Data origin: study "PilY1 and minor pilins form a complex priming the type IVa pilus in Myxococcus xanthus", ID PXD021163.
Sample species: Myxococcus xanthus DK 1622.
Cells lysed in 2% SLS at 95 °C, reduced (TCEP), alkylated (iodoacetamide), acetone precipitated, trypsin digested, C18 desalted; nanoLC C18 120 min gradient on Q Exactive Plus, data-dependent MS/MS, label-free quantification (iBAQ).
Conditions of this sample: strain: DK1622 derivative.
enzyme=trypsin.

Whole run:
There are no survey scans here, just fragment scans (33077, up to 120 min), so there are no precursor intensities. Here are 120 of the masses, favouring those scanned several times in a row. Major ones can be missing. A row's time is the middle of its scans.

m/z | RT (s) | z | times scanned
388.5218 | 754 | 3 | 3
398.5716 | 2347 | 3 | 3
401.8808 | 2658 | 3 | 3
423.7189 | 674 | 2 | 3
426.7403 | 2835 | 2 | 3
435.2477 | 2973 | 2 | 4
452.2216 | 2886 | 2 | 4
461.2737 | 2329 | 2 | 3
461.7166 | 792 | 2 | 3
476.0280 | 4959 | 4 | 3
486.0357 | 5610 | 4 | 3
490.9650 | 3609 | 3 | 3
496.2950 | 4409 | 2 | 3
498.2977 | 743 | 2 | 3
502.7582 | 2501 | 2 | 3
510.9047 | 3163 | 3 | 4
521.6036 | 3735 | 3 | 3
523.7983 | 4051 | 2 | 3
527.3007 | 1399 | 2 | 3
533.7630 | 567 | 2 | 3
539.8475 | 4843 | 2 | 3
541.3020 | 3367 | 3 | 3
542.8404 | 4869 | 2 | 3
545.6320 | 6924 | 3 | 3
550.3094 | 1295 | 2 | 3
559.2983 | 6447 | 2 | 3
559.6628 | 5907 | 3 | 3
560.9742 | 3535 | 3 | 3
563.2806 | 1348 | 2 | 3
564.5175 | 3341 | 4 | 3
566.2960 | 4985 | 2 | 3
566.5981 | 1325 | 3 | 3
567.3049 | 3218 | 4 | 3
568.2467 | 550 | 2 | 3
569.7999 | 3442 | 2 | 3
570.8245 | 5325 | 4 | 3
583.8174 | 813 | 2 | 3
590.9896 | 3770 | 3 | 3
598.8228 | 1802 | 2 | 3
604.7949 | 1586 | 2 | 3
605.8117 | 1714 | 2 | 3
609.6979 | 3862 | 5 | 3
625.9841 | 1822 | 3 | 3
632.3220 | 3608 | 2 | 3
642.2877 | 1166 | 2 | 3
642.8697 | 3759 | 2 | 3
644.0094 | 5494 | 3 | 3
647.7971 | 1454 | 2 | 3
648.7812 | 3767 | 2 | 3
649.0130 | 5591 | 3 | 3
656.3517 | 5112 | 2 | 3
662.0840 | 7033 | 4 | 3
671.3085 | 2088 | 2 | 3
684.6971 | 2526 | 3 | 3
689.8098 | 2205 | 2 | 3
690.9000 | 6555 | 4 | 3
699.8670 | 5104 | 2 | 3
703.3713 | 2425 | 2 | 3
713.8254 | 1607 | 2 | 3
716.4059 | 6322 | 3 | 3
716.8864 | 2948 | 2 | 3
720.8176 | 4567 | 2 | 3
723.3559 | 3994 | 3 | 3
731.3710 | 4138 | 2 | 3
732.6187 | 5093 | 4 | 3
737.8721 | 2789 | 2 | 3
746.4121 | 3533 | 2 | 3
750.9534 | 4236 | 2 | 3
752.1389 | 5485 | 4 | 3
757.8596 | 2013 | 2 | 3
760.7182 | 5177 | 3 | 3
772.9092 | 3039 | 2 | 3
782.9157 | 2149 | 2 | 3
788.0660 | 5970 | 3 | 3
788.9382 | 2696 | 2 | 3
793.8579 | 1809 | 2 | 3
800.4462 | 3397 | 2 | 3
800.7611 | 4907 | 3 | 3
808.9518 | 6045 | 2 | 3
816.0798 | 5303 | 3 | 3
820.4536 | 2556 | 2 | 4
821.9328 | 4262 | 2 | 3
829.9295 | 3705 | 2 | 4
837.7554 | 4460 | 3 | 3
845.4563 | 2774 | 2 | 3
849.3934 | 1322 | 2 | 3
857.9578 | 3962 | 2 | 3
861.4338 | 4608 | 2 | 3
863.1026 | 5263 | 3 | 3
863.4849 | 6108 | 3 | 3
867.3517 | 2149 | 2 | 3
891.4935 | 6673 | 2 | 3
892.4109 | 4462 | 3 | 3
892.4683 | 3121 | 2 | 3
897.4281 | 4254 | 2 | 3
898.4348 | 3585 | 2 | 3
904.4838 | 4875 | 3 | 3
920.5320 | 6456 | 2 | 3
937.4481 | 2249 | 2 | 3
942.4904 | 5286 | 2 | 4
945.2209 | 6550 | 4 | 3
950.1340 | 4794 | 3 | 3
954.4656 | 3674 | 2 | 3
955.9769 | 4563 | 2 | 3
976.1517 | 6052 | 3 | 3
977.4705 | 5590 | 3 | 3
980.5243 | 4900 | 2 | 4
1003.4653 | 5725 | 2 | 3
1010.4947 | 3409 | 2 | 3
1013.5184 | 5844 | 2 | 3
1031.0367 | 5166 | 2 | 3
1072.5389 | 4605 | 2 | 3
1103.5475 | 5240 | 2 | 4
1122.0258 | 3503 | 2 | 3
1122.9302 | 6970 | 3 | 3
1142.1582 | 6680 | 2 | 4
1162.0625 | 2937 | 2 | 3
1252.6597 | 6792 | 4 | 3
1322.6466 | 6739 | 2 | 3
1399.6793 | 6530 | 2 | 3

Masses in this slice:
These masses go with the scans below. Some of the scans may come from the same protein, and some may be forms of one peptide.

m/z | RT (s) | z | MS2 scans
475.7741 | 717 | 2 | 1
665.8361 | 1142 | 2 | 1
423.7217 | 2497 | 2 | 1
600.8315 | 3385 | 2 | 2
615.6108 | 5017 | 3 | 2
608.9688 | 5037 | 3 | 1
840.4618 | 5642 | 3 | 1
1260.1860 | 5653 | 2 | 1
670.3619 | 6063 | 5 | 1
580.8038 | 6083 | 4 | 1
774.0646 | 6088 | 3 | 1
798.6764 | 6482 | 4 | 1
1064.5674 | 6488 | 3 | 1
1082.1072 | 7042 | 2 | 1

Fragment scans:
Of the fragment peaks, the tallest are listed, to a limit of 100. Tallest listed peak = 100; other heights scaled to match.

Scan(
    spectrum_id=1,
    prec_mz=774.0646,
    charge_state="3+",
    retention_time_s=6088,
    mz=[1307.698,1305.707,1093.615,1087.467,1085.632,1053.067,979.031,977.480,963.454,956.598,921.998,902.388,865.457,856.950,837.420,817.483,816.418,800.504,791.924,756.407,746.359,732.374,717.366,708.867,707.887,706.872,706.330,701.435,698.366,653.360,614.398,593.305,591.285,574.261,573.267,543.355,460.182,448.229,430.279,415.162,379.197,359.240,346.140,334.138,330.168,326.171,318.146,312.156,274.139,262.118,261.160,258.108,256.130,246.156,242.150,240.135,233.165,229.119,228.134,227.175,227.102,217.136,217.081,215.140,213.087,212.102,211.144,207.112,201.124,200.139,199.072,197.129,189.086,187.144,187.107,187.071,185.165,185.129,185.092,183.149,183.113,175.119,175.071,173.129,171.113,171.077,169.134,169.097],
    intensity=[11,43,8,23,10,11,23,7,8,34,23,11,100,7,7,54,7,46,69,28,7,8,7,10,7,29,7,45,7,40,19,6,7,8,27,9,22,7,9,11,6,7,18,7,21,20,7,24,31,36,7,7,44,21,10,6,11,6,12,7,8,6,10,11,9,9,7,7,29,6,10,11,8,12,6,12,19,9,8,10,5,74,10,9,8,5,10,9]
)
Interpretation: ESFNLFAVSGILFNHESPRR, very likely, 90%
Interpreted peaks:
mz,ion
175.119,y1
448.229,y7^2
706.872,y12^2
756.407,y13^2
791.924,y14^2
865.457,y15^2
921.998,y16^2
979.031,y17^2
217.081,b2
591.285,b5
1307.698,y11-H2O
698.366,y12-NH3^2
856.950,y15-NH3^2
199.072,b2-H2O
346.140,b3-H2O
460.182,b4-H2O
573.267,b5-H2O
977.480,b9-H2O
189.086,a2

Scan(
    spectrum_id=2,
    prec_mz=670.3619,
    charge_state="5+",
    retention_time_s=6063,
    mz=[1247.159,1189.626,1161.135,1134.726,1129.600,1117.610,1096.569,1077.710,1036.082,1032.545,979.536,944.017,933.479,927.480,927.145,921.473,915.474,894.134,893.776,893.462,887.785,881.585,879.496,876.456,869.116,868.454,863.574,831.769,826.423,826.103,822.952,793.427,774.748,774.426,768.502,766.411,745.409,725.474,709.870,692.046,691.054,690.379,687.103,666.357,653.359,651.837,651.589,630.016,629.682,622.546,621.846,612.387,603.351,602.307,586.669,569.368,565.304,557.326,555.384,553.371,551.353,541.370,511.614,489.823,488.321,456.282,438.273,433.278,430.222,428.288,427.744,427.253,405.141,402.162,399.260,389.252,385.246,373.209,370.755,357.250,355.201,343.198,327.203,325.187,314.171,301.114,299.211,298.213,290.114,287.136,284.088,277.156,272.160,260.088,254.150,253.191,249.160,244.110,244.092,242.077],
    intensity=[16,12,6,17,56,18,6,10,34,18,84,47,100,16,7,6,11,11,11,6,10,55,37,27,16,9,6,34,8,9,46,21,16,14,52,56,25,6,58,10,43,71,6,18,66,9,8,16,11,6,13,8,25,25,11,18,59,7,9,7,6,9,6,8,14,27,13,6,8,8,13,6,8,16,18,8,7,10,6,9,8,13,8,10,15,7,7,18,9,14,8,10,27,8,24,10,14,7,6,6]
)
Interpretation: ALITGITGQDGSYLAELLLSKGYEVHGMVRR, near certain, 99%
Interpreted peaks:
mz,ion
427.744,y7^2
602.307,y10^2
666.357,y11^2
709.870,y12^2
766.411,y13^2
822.952,y14^2
879.496,y15^2
586.669,y15^3
944.017,y16^2
629.682,y16^3
979.536,y17^2
653.359,y17^3
1036.082,y18^2
691.054,y18^3
1117.610,y19^2
745.409,y19^3
1161.135,y20^2
774.426,y20^3
1189.626,y21^2
793.427,y21^3
1247.159,y22^2
831.769,y22^3
893.462,y24^3
927.145,y25^3
298.213,b3
399.260,b4
456.282,b5
569.368,b6
438.273,b5-H2O
551.353,b6-H2O
1096.569,b12-H2O
428.288,a5
541.370,a6
242.077,int(DGS-H2O)
244.092,int(QD)
249.160,int(YL-CO)
254.150,int(ITG-H2O)
260.088,int(DGS)
272.160,int(ITG)
277.156,int(YL)
287.136,int(TGQ)
301.114,int(GQD)
314.171,int(LAE)
373.209,int(TGIT)
385.246,int(LITG)
402.162,int(TGQD)
427.253,int(LAEL)
630.016,y16^3 M+1
927.480,y25^3 M+1
Further peaks fit a co-eluting peptide: SKLLLGGVLPVGWSDVTLR, 3+, precursor 670.73. Ions: y3 389.252, y4 488.321, b5 555.384, y5 603.351, y6 690.379, b8 768.502, y7 876.456, b9 881.585, y8 933.479, y9 1032.545, b11 1077.710, y10 1129.600, b12 1134.726

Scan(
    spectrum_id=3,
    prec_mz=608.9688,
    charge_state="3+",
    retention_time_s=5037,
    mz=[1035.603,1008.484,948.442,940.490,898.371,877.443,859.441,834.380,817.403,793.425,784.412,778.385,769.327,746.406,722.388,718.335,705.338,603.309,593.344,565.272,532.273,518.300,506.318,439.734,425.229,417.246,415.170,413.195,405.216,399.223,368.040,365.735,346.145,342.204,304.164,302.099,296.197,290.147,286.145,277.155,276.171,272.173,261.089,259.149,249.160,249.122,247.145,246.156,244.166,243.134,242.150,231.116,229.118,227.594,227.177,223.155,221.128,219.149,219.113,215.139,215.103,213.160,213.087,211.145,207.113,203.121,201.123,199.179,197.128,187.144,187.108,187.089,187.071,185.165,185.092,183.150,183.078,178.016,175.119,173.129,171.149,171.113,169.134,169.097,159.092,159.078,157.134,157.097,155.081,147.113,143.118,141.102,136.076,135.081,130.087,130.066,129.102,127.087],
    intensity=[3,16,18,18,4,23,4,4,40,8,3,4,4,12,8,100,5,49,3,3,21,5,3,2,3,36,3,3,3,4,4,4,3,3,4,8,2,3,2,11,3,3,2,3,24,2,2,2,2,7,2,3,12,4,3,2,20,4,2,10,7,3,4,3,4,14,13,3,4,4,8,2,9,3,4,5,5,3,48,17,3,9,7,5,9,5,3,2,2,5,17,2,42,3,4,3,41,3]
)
Interpretation: FKELVEMMVDADLER, near certain, 99%
Interpreted peaks:
mz,ion
175.119,y1
304.164,y2
417.246,y3
532.273,y4
603.309,y5
718.335,y6
817.403,y7
948.442,y8
276.171,b2
405.216,b3
518.300,b4
746.406,b6
877.443,b7
1008.484,b8
286.145,y2-H2O
859.441,b7-H2O
159.078,int(DA-CO)
185.165,int(LV-CO)
187.071,int(DA)
187.108,int(VD-CO)
201.123,int(VE-CO)
203.121,int(MV-CO)
213.160,int(LV)
215.103,int(VD)
215.139,int(EL-CO)
229.118,int(VE)
231.116,int(MV)
243.134,int(EL)
261.089,int(EM)
302.099,int(DAD)
342.204,int(ELV)
346.145,int(MVD)

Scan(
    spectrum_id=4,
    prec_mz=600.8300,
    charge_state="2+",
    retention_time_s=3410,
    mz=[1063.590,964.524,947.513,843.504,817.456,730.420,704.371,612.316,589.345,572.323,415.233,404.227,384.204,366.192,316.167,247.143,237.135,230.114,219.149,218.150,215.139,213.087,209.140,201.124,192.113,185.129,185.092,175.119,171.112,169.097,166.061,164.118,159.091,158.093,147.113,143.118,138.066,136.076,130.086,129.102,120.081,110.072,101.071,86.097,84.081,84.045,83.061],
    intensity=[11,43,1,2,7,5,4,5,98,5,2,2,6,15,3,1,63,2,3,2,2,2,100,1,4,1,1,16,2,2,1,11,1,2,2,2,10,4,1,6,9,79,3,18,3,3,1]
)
Interpretation: HVFIDPAFVR, near certain, 99%
Interpreted peaks:
mz,ion
175.119,y1
589.345,y5
704.371,y6
817.456,y7
964.524,y8
1063.590,y9
237.135,b2
384.204,b3
612.316,b5
158.093,y1-NH3
404.227,y3-NH3
572.323,y5-NH3
366.192,b3-H2O
209.140,a2
169.097,int(PA)
185.092,int(DP-CO)
213.087,int(DP)
219.149,int(VF-CO)
247.143,int(VF)
316.167,int(PAF)
415.233,int(PAFV)
86.097,L/I immonium
110.072,H immonium
120.081,F immonium

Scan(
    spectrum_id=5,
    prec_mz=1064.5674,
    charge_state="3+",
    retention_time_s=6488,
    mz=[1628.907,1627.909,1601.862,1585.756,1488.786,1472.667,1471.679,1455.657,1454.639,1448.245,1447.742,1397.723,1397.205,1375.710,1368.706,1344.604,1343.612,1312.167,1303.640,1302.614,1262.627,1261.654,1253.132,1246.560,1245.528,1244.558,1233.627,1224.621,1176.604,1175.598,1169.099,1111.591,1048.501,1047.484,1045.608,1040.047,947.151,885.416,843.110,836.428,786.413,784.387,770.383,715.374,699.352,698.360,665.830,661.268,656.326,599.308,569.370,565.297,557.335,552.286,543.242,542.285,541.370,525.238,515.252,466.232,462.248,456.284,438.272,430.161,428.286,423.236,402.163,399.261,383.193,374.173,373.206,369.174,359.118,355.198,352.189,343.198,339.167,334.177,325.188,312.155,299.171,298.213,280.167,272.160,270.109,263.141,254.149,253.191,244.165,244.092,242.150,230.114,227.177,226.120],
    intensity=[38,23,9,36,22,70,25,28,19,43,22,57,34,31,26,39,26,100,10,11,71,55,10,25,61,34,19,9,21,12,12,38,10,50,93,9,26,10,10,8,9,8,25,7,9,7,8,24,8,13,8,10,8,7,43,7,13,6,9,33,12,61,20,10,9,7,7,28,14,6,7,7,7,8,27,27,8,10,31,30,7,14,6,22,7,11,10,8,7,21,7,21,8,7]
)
Against scan 2, this peptide measures about 156.09 Da lighter. Shared peaks include that scan's b3, b4, b5 and b6. Shifted by that mass, divided by the ion's charge: that scan's y21^2 to 1111.591 (y20^2 here), y22^2 to 1169.099 (y21^2 here).
Interpretation: ALITGITGQDGSYLAELLLSKGYEVHGMVR, near certain, 99%
Interpreted peaks:
mz,ion
462.248,y4
599.308,y5
1047.484,y9
1175.598,y10
1262.627,y11
1375.710,y12
1488.786,y13
1601.862,y14
1111.591,y20^2
1169.099,y21^2
1261.654,y23^2
1312.167,y24^2
1368.706,y25^2
1397.205,y26^2
1447.742,y27^2
298.213,b3
399.261,b4
456.284,b5
569.370,b6
515.252,y9-H2O^2
1224.621,y22-NH3^2
1253.132,y23-NH3^2
1303.640,y24-NH3^2
438.272,b5-H2O
428.286,a5
541.370,a6
254.149,int(ITG-H2O)
272.160,int(ITG)
373.206,int(TGIT)
402.163,int(TGQD)
1448.245,y27^2 M+1
Further peaks fit a co-eluting peptide: DALDGAIQVTEEDAFEFTR, 2+, precursor 1064.00. Ions: y3 423.236, b6 543.242, b7 656.326, y6 770.383, b8 784.387, y7 885.416, y11 1343.612, y12 1471.679

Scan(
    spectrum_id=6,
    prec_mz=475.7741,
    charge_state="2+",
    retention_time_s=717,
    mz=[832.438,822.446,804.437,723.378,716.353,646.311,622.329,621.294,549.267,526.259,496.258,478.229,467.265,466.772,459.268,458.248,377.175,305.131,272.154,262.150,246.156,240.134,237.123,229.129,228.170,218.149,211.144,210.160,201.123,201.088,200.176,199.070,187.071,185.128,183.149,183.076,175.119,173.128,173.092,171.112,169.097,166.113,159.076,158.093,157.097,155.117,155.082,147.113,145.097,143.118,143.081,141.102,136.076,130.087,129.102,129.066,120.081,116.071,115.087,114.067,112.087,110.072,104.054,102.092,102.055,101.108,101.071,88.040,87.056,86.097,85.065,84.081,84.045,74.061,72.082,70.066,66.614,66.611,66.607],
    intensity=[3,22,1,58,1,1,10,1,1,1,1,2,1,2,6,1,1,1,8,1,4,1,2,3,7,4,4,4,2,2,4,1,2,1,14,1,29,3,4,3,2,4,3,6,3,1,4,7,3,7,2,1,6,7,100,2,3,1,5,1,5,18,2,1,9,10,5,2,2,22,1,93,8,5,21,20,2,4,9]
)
Interpretation: KVTYNVAR, near certain, 99%
Interpreted peaks:
mz,ion
175.119,y1
246.156,y2
459.268,y4
622.329,y5
723.378,y6
822.446,y7
228.170,b2
158.093,y1-NH3
229.129,y2-NH3
804.437,y7-H2O
210.160,b2-H2O
211.144,b2-NH3
101.108,a1
200.176,a2
466.772,prec-H2O^2
467.265,prec-NH3^2
478.229,int(VTYN)
72.082,V immonium
74.061,T immonium
84.081,K-NH3 immonium
87.056,N immonium
112.087,R-NH3 immonium
136.076,Y immonium

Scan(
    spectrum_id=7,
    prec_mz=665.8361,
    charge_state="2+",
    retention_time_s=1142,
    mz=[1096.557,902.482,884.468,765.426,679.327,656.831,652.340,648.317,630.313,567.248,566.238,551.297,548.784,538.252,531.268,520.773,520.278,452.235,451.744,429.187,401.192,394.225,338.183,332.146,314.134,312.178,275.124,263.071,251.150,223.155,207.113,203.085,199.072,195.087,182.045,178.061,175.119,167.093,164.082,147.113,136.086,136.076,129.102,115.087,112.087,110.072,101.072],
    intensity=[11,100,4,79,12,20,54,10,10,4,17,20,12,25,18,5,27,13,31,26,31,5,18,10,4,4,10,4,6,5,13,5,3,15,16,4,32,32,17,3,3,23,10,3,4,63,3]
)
Interpretation: AYGHHITVNYR, near certain, 99%
Interpreted peaks:
mz,ion
175.119,y1
338.183,y2
551.297,y4
652.340,y5
765.426,y6
902.482,y7
451.744,y7^2
520.278,y8^2
1096.557,y9
548.784,y9^2
630.313,y10^2
429.187,b4
566.238,b5
679.327,b6
884.468,y7-H2O
207.113,a2
401.192,a4
538.252,a5
656.831,prec-H2O^2
167.093,int(GH-CO)
195.087,int(GH)
223.155,int(HI-CO)
251.150,int(HI)
275.124,int(HH)
332.146,int(GHH)
110.072,H immonium
112.087,R-NH3 immonium
136.076,Y immonium

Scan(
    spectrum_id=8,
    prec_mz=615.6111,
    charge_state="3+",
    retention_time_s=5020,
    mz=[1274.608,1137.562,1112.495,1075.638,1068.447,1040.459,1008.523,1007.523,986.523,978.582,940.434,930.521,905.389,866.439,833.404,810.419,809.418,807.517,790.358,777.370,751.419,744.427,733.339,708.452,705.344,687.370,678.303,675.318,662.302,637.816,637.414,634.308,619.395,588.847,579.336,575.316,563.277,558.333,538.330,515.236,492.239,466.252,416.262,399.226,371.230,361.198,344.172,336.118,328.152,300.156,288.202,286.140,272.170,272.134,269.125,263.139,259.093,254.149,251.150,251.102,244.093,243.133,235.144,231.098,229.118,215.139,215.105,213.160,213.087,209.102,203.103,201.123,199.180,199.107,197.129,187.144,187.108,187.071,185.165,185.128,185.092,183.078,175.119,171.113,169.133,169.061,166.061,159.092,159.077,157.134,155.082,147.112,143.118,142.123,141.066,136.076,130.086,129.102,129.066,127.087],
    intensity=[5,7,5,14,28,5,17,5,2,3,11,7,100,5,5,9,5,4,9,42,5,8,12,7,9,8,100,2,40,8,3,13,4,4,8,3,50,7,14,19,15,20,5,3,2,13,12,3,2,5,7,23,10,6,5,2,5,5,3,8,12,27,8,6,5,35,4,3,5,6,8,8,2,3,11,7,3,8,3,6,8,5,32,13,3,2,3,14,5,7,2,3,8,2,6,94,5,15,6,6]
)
Interpretation: RDWGFAGDYVDAMWR, near certain, 99%
Interpreted peaks:
mz,ion
175.119,y1
361.198,y2
492.239,y3
563.277,y4
678.303,y5
777.370,y6
940.434,y7
1112.495,y9
272.134,b2
515.236,b4
662.302,b5
733.339,b6
790.358,b7
905.389,b8
1068.447,b9
344.172,y2-NH3
634.308,a5
705.344,a6
1040.459,a9
129.066,int(AG)
159.077,int(DA-CO)
187.071,int(DA)
235.144,int(YV-CO)
244.093,int(AGD)
263.139,int(YV)
336.118,int(GDY)
136.076,Y immonium
159.092,W immonium
Further peaks fit a co-eluting peptide: VADLLGTTPGNVAVLLHR, 3+, precursor 616.02. Ions: b2 171.113, b3 286.140, b4 399.226, y5 637.414, y6 708.452, y7 807.517, y9 978.582, y10 1075.638

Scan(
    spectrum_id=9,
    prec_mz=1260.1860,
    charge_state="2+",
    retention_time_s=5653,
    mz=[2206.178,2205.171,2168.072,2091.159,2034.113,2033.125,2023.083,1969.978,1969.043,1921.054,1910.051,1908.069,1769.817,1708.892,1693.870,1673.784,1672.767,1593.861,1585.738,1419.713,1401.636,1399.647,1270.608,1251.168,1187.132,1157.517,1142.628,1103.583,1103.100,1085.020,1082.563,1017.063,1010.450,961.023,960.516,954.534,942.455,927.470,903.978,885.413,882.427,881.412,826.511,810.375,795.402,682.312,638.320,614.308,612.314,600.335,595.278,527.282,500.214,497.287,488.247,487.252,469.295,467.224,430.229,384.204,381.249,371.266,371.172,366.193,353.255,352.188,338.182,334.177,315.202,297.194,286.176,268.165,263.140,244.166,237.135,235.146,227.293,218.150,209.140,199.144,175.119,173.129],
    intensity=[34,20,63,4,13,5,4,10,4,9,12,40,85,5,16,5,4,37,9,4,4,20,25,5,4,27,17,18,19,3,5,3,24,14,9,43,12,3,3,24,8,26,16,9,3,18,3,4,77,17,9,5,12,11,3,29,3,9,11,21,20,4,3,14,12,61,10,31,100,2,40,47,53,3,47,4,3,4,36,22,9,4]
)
Against scan 4, this peptide measures about 1318.71 Da heavier. Recurring here: that scan's b2, b3 and b5. Moved by the same mass: that scan's y5 to 1908.069 (y18 here), y6 to 2023.083 (y19 here).
Interpretation: HVFIDPAFVRPAEVDLLIGDPAK, near certain, 99%
Interpreted peaks:
mz,ion
218.150,y2
315.202,y3
430.229,y4
487.252,y5
600.335,y6
826.511,y8
1908.069,y18
954.534,y18^2
2023.083,y19
237.135,b2
384.204,b3
497.287,b4
612.314,b5
927.470,b8
1693.870,b15
903.978,b16^2
960.516,b17^2
2033.125,b18
1017.063,b18^2
2205.171,b20
1187.132,b22^2
297.194,y3-H2O
366.193,b3-H2O
209.140,a2
469.295,a4
961.023,b17^2 M+1
2206.178,b20 M+1

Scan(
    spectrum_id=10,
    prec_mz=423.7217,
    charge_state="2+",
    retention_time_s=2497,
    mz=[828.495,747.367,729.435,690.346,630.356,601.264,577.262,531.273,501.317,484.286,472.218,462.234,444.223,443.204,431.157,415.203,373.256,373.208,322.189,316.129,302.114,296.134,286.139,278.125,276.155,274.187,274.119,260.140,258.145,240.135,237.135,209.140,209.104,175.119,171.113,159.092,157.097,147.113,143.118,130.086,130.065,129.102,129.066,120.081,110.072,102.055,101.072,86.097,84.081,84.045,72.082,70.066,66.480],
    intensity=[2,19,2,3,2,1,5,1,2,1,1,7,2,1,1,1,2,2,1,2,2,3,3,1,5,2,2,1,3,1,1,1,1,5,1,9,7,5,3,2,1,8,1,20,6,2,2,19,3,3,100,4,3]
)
Interpretation: VGLDWEK, near certain, 99%
Interpreted peaks:
mz,ion
147.113,y1
276.155,y2
462.234,y3
577.262,y4
690.346,y5
747.367,y6
157.097,b2
130.086,y1-NH3
258.145,y2-H2O
444.223,y3-H2O
129.102,a2
143.118,int(GL-CO)
171.113,int(GL)
274.119,int(DW-CO)
286.139,int(GLD)
302.114,int(DW)
316.129,int(WE)
431.157,int(DWE)
472.218,int(GLDW)
72.082,V immonium
84.045,E-H2O immonium
84.081,K-NH3 immonium
86.097,L/I immonium
102.055,E immonium
159.092,W immonium
Further peaks fit a co-eluting peptide: FSAHVVEQVVR, 3+, precursor 424.24. Ions: y1 175.119, y2 274.187, y3 373.256, b4 443.204, y4 501.317, y5 630.356, y7 828.495

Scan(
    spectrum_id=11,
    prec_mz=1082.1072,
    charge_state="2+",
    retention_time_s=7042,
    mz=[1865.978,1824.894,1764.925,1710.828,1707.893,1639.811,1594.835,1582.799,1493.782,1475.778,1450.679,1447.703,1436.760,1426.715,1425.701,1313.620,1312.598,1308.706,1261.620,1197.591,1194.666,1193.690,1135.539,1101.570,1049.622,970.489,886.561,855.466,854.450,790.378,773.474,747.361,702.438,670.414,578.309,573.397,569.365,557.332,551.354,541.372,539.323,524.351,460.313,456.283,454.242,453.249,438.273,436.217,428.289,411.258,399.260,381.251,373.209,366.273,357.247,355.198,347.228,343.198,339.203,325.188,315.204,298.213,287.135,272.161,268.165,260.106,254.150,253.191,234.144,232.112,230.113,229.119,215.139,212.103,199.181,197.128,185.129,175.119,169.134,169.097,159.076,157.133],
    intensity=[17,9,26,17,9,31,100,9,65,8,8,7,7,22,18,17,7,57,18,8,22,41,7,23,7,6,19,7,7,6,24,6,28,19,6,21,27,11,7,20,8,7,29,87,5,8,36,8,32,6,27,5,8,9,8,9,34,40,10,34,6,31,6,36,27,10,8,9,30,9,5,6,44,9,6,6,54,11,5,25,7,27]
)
Against scan 5, this peptide measures about 1028.48 Da lighter. The peaks in common include scan 5's b3, b4, b5 and b6. Moved by the same mass: that scan's y11 to 234.144 (y2 here), y12 to 347.228 (y3 here), y13 to 460.313 (y4 here).
Interpretation: ALITGITGQDGSYLAELLLSK, very likely, 90%
Interpreted peaks:
mz,ion
234.144,y2
347.228,y3
460.313,y4
573.397,y5
702.438,y6
773.474,y7
886.561,y8
1049.622,y9
1193.690,y11
1308.706,y12
1436.760,y13
1493.782,y14
1594.835,y15
1764.925,y17
1865.978,y18
185.129,b2
298.213,b3
399.260,b4
456.283,b5
569.365,b6
670.414,b7
1475.778,y14-H2O
381.251,b4-H2O
438.273,b5-H2O
551.354,b6-H2O
157.133,a2
428.289,a5
541.372,a6
159.076,int(TG)
197.128,int(IT-H2O)
215.139,int(IT)
254.150,int(ITG-H2O)
272.161,int(ITG)
287.135,int(TGQ)
373.209,int(TGIT)

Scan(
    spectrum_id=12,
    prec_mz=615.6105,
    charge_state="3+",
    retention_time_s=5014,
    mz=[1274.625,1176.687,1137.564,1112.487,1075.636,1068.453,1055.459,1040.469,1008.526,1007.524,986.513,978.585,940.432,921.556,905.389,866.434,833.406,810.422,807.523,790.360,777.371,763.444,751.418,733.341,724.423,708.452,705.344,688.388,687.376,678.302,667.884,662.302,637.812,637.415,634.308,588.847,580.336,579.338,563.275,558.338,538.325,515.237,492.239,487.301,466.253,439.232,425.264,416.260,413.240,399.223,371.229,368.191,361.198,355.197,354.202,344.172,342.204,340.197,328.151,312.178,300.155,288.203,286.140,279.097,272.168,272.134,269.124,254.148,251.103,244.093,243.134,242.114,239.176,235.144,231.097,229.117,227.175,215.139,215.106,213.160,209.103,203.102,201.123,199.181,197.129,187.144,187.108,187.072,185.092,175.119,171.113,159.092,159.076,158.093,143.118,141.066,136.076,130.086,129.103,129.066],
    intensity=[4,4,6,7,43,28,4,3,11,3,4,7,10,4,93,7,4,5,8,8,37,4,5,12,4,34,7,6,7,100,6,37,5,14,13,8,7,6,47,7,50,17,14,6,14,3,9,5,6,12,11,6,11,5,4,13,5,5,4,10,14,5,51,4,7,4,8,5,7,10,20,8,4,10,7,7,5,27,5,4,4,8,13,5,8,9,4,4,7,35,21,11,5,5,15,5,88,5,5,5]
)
The same precursor as scan 8 and at about the same time. The peaks in common include scan 8's y1, y2, y3, y4, y5, y6, y7 and y9.
Interpretation: RDWGFAGDYVDAMWR, near certain, 99%
Interpreted peaks:
mz,ion
175.119,y1
361.198,y2
492.239,y3
563.275,y4
678.302,y5
777.371,y6
940.432,y7
1055.459,y8
1112.487,y9
272.134,b2
515.237,b4
662.302,b5
733.341,b6
790.360,b7
905.389,b8
1068.453,b9
158.093,y1-NH3
344.172,y2-NH3
634.308,a5
705.344,a6
129.066,int(AG)
159.076,int(DA-CO)
187.072,int(DA)
244.093,int(AGD)
251.103,int(DY-CO)
279.097,int(DY)
136.076,Y immonium
159.092,W immonium
Further peaks fit a co-eluting peptide: VADLLGTTPGNVAVLLHR, 3+, precursor 616.02. Ions: b2 171.113, b3 286.140, y2 312.178, b4 399.223, y3 425.264, y5 637.415, y6 708.452, y7 807.523, y8 921.556, y9 978.585, y10 1075.636, y11 1176.687

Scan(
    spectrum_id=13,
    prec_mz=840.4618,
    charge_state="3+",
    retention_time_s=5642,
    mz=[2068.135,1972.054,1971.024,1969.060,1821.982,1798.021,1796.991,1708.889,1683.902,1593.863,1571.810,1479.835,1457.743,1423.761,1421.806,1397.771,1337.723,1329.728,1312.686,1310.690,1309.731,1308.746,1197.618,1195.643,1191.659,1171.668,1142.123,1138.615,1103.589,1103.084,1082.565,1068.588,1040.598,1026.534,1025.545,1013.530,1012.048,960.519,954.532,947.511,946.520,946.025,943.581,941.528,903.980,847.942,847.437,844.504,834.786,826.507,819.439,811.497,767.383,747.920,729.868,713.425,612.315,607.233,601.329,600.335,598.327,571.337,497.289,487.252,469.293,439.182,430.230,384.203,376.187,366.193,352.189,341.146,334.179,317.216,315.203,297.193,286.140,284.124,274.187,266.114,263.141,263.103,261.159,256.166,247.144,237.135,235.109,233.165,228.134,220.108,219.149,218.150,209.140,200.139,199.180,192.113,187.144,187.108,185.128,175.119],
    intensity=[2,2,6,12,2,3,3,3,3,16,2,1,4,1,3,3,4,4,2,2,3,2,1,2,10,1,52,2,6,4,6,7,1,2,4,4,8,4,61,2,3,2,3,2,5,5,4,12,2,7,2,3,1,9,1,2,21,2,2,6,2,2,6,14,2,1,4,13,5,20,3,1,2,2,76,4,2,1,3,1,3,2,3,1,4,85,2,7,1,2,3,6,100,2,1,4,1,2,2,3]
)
Same neutral mass as scan 9, at another charge and at about the same time. Shared peaks include scan 9's b17^2, y2, y3, y4, y5, y6, y8 and y18^2.
Interpretation: HVFIDPAFVRPAEVDLLIGDPAK, near certain, 99%
Interpreted peaks:
mz,ion
218.150,y2
315.203,y3
430.230,y4
487.252,y5
600.335,y6
713.425,y7
826.507,y8
941.528,y9
1040.598,y10
1337.723,y13
954.532,y18^2
1012.048,y19^2
1068.588,y20^2
1142.123,y21^2
1191.659,y22^2
237.135,b2
384.203,b3
497.289,b4
612.315,b5
1026.534,b9
847.437,b15^2
903.980,b16^2
960.519,b17^2
1103.084,b20^2
200.139,y2-H2O
297.193,y3-H2O
946.025,y18-NH3^2
366.193,b3-H2O
209.140,a2
469.293,a4
834.786,prec-NH3^3
219.149,int(VF-CO)
233.165,int(FI-CO)
247.144,int(VF)
261.159,int(FI)
284.124,int(DPA)
286.140,int(IGD)
341.146,int(GDPA)
376.187,int(FID)
571.337,int(PAFVR)
847.942,b15^2 M+1
946.520,y18-NH3^2 M+1
1103.589,b20^2 M+1

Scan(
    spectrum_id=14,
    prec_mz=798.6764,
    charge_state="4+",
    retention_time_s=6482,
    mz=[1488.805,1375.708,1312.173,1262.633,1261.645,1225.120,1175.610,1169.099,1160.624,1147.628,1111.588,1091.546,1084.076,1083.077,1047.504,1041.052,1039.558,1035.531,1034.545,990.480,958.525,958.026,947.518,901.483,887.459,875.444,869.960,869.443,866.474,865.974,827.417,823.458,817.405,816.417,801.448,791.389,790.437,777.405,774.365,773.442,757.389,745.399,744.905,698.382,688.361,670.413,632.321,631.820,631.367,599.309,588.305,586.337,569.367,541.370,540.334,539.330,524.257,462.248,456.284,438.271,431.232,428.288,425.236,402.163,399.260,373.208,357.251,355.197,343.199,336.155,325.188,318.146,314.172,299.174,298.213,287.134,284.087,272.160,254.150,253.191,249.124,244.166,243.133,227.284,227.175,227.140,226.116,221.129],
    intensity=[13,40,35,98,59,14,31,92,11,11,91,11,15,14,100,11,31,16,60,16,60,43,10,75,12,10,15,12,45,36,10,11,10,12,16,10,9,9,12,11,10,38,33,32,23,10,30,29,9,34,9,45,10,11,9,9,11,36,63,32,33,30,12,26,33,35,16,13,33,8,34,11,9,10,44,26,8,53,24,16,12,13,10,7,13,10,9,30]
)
The same neutral mass as scan 5, at another charge and at about the same time. The peaks in common include scan 5's y10, y11, y12, y13, y20^2, y21^2, y23^2 and y24^2.
Interpretation: ALITGITGQDGSYLAELLLSKGYEVHGMVR, near certain, 99%
Interpreted peaks:
mz,ion
462.248,y4
599.309,y5
698.382,y6
827.417,y7
990.480,y8
1047.504,y9
524.257,y9^2
1175.610,y10
588.305,y10^2
1262.633,y11
631.820,y11^2
1375.708,y12
688.361,y12^2
1488.805,y13
744.905,y13^2
801.448,y14^2
865.974,y15^2
901.483,y16^2
958.026,y17^2
1039.558,y18^2
1083.077,y19^2
1111.588,y20^2
1169.099,y21^2
1261.645,y23^2
1312.173,y24^2
298.213,b3
399.260,b4
456.284,b5
569.367,b6
670.413,b7
438.271,b5-H2O
428.288,a5
541.370,a6
227.175,int(LI)
243.133,int(EL)
254.150,int(ITG-H2O)
272.160,int(ITG)
287.134,int(TGQ)
314.172,int(LAE)
373.208,int(TGIT)
402.163,int(TGQD)
632.321,y11^2 M+1
866.474,y15^2 M+1
958.525,y17^2 M+1

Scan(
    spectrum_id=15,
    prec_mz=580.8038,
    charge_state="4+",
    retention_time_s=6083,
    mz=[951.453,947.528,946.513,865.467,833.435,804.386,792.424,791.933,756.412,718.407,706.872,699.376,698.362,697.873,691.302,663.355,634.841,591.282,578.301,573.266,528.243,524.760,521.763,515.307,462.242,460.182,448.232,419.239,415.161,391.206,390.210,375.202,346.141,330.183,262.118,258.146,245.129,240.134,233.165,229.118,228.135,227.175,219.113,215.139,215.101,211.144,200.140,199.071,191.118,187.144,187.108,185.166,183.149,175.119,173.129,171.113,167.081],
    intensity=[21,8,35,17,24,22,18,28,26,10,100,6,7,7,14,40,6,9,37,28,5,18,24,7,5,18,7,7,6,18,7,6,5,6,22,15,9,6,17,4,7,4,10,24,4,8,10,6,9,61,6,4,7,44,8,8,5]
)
The same neutral mass as scan 1, in a different charge state and at about the same time. Shared peaks include scan 1's b5, y1, y7^2, y12^2, y13^2, y14^2 and y15^2.
Interpretation: ESFNLFAVSGILFNHESPRR, near certain, 99%
Interpreted peaks:
mz,ion
175.119,y1
515.307,y4
391.206,y6^2
448.232,y7^2
521.763,y8^2
578.301,y9^2
634.841,y10^2
663.355,y11^2
706.872,y12^2
756.412,y13^2
791.933,y14^2
865.467,y15^2
591.282,b5
697.873,y12-H2O^2
698.362,y12-NH3^2
199.071,b2-H2O
346.141,b3-H2O
460.182,b4-H2O
573.266,b5-H2O
171.113,int(AV)
187.108,int(VS)
191.118,int(FA-CO)
200.140,int(NL-CO)
219.113,int(FA)
227.175,int(IL)
228.135,int(NL)
240.134,int(AVS-H2O)
258.146,int(AVS)
262.118,int(FN)
375.202,int(FNL)

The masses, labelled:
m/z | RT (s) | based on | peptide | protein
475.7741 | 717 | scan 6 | KVTYNVAR | gmd
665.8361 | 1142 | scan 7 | AYGHHITVNYR | gmd
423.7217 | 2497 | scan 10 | VGLDWEK | gmd
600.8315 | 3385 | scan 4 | HVFIDPAFVR | gmd
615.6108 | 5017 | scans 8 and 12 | RDWGFAGDYVDAMWR | gmd
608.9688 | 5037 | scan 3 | FKELVEMMVDADLER | gmd
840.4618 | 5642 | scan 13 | HVFIDPAFVRPAEVDLLIGDPAK | gmd
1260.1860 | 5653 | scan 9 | HVFIDPAFVRPAEVDLLIGDPAK | gmd
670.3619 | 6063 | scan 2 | ALITGITGQDGSYLAELLLSKGYEVHGMVRR | gmd
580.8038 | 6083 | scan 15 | ESFNLFAVSGILFNHESPRR | gmd
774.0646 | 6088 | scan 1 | ESFNLFAVSGILFNHESPRR | gmd
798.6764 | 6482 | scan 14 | ALITGITGQDGSYLAELLLSKGYEVHGMVR | gmd
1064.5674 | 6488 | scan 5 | ALITGITGQDGSYLAELLLSKGYEVHGMVR | gmd
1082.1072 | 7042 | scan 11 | ALITGITGQDGSYLAELLLSK | gmd

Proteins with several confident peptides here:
- Scans 1, 2, 3, 4, 5, 6, 7, 8, 9, 10, 11, 12, 13, 14 and 15: 11 peptides of GDP-mannose 4,6-dehydratase (gmd, Q1D1J6). These scans cover residues 6-36, 154-184, 192-199, 217-231, 262-291 and 304-318 of its 324 residues.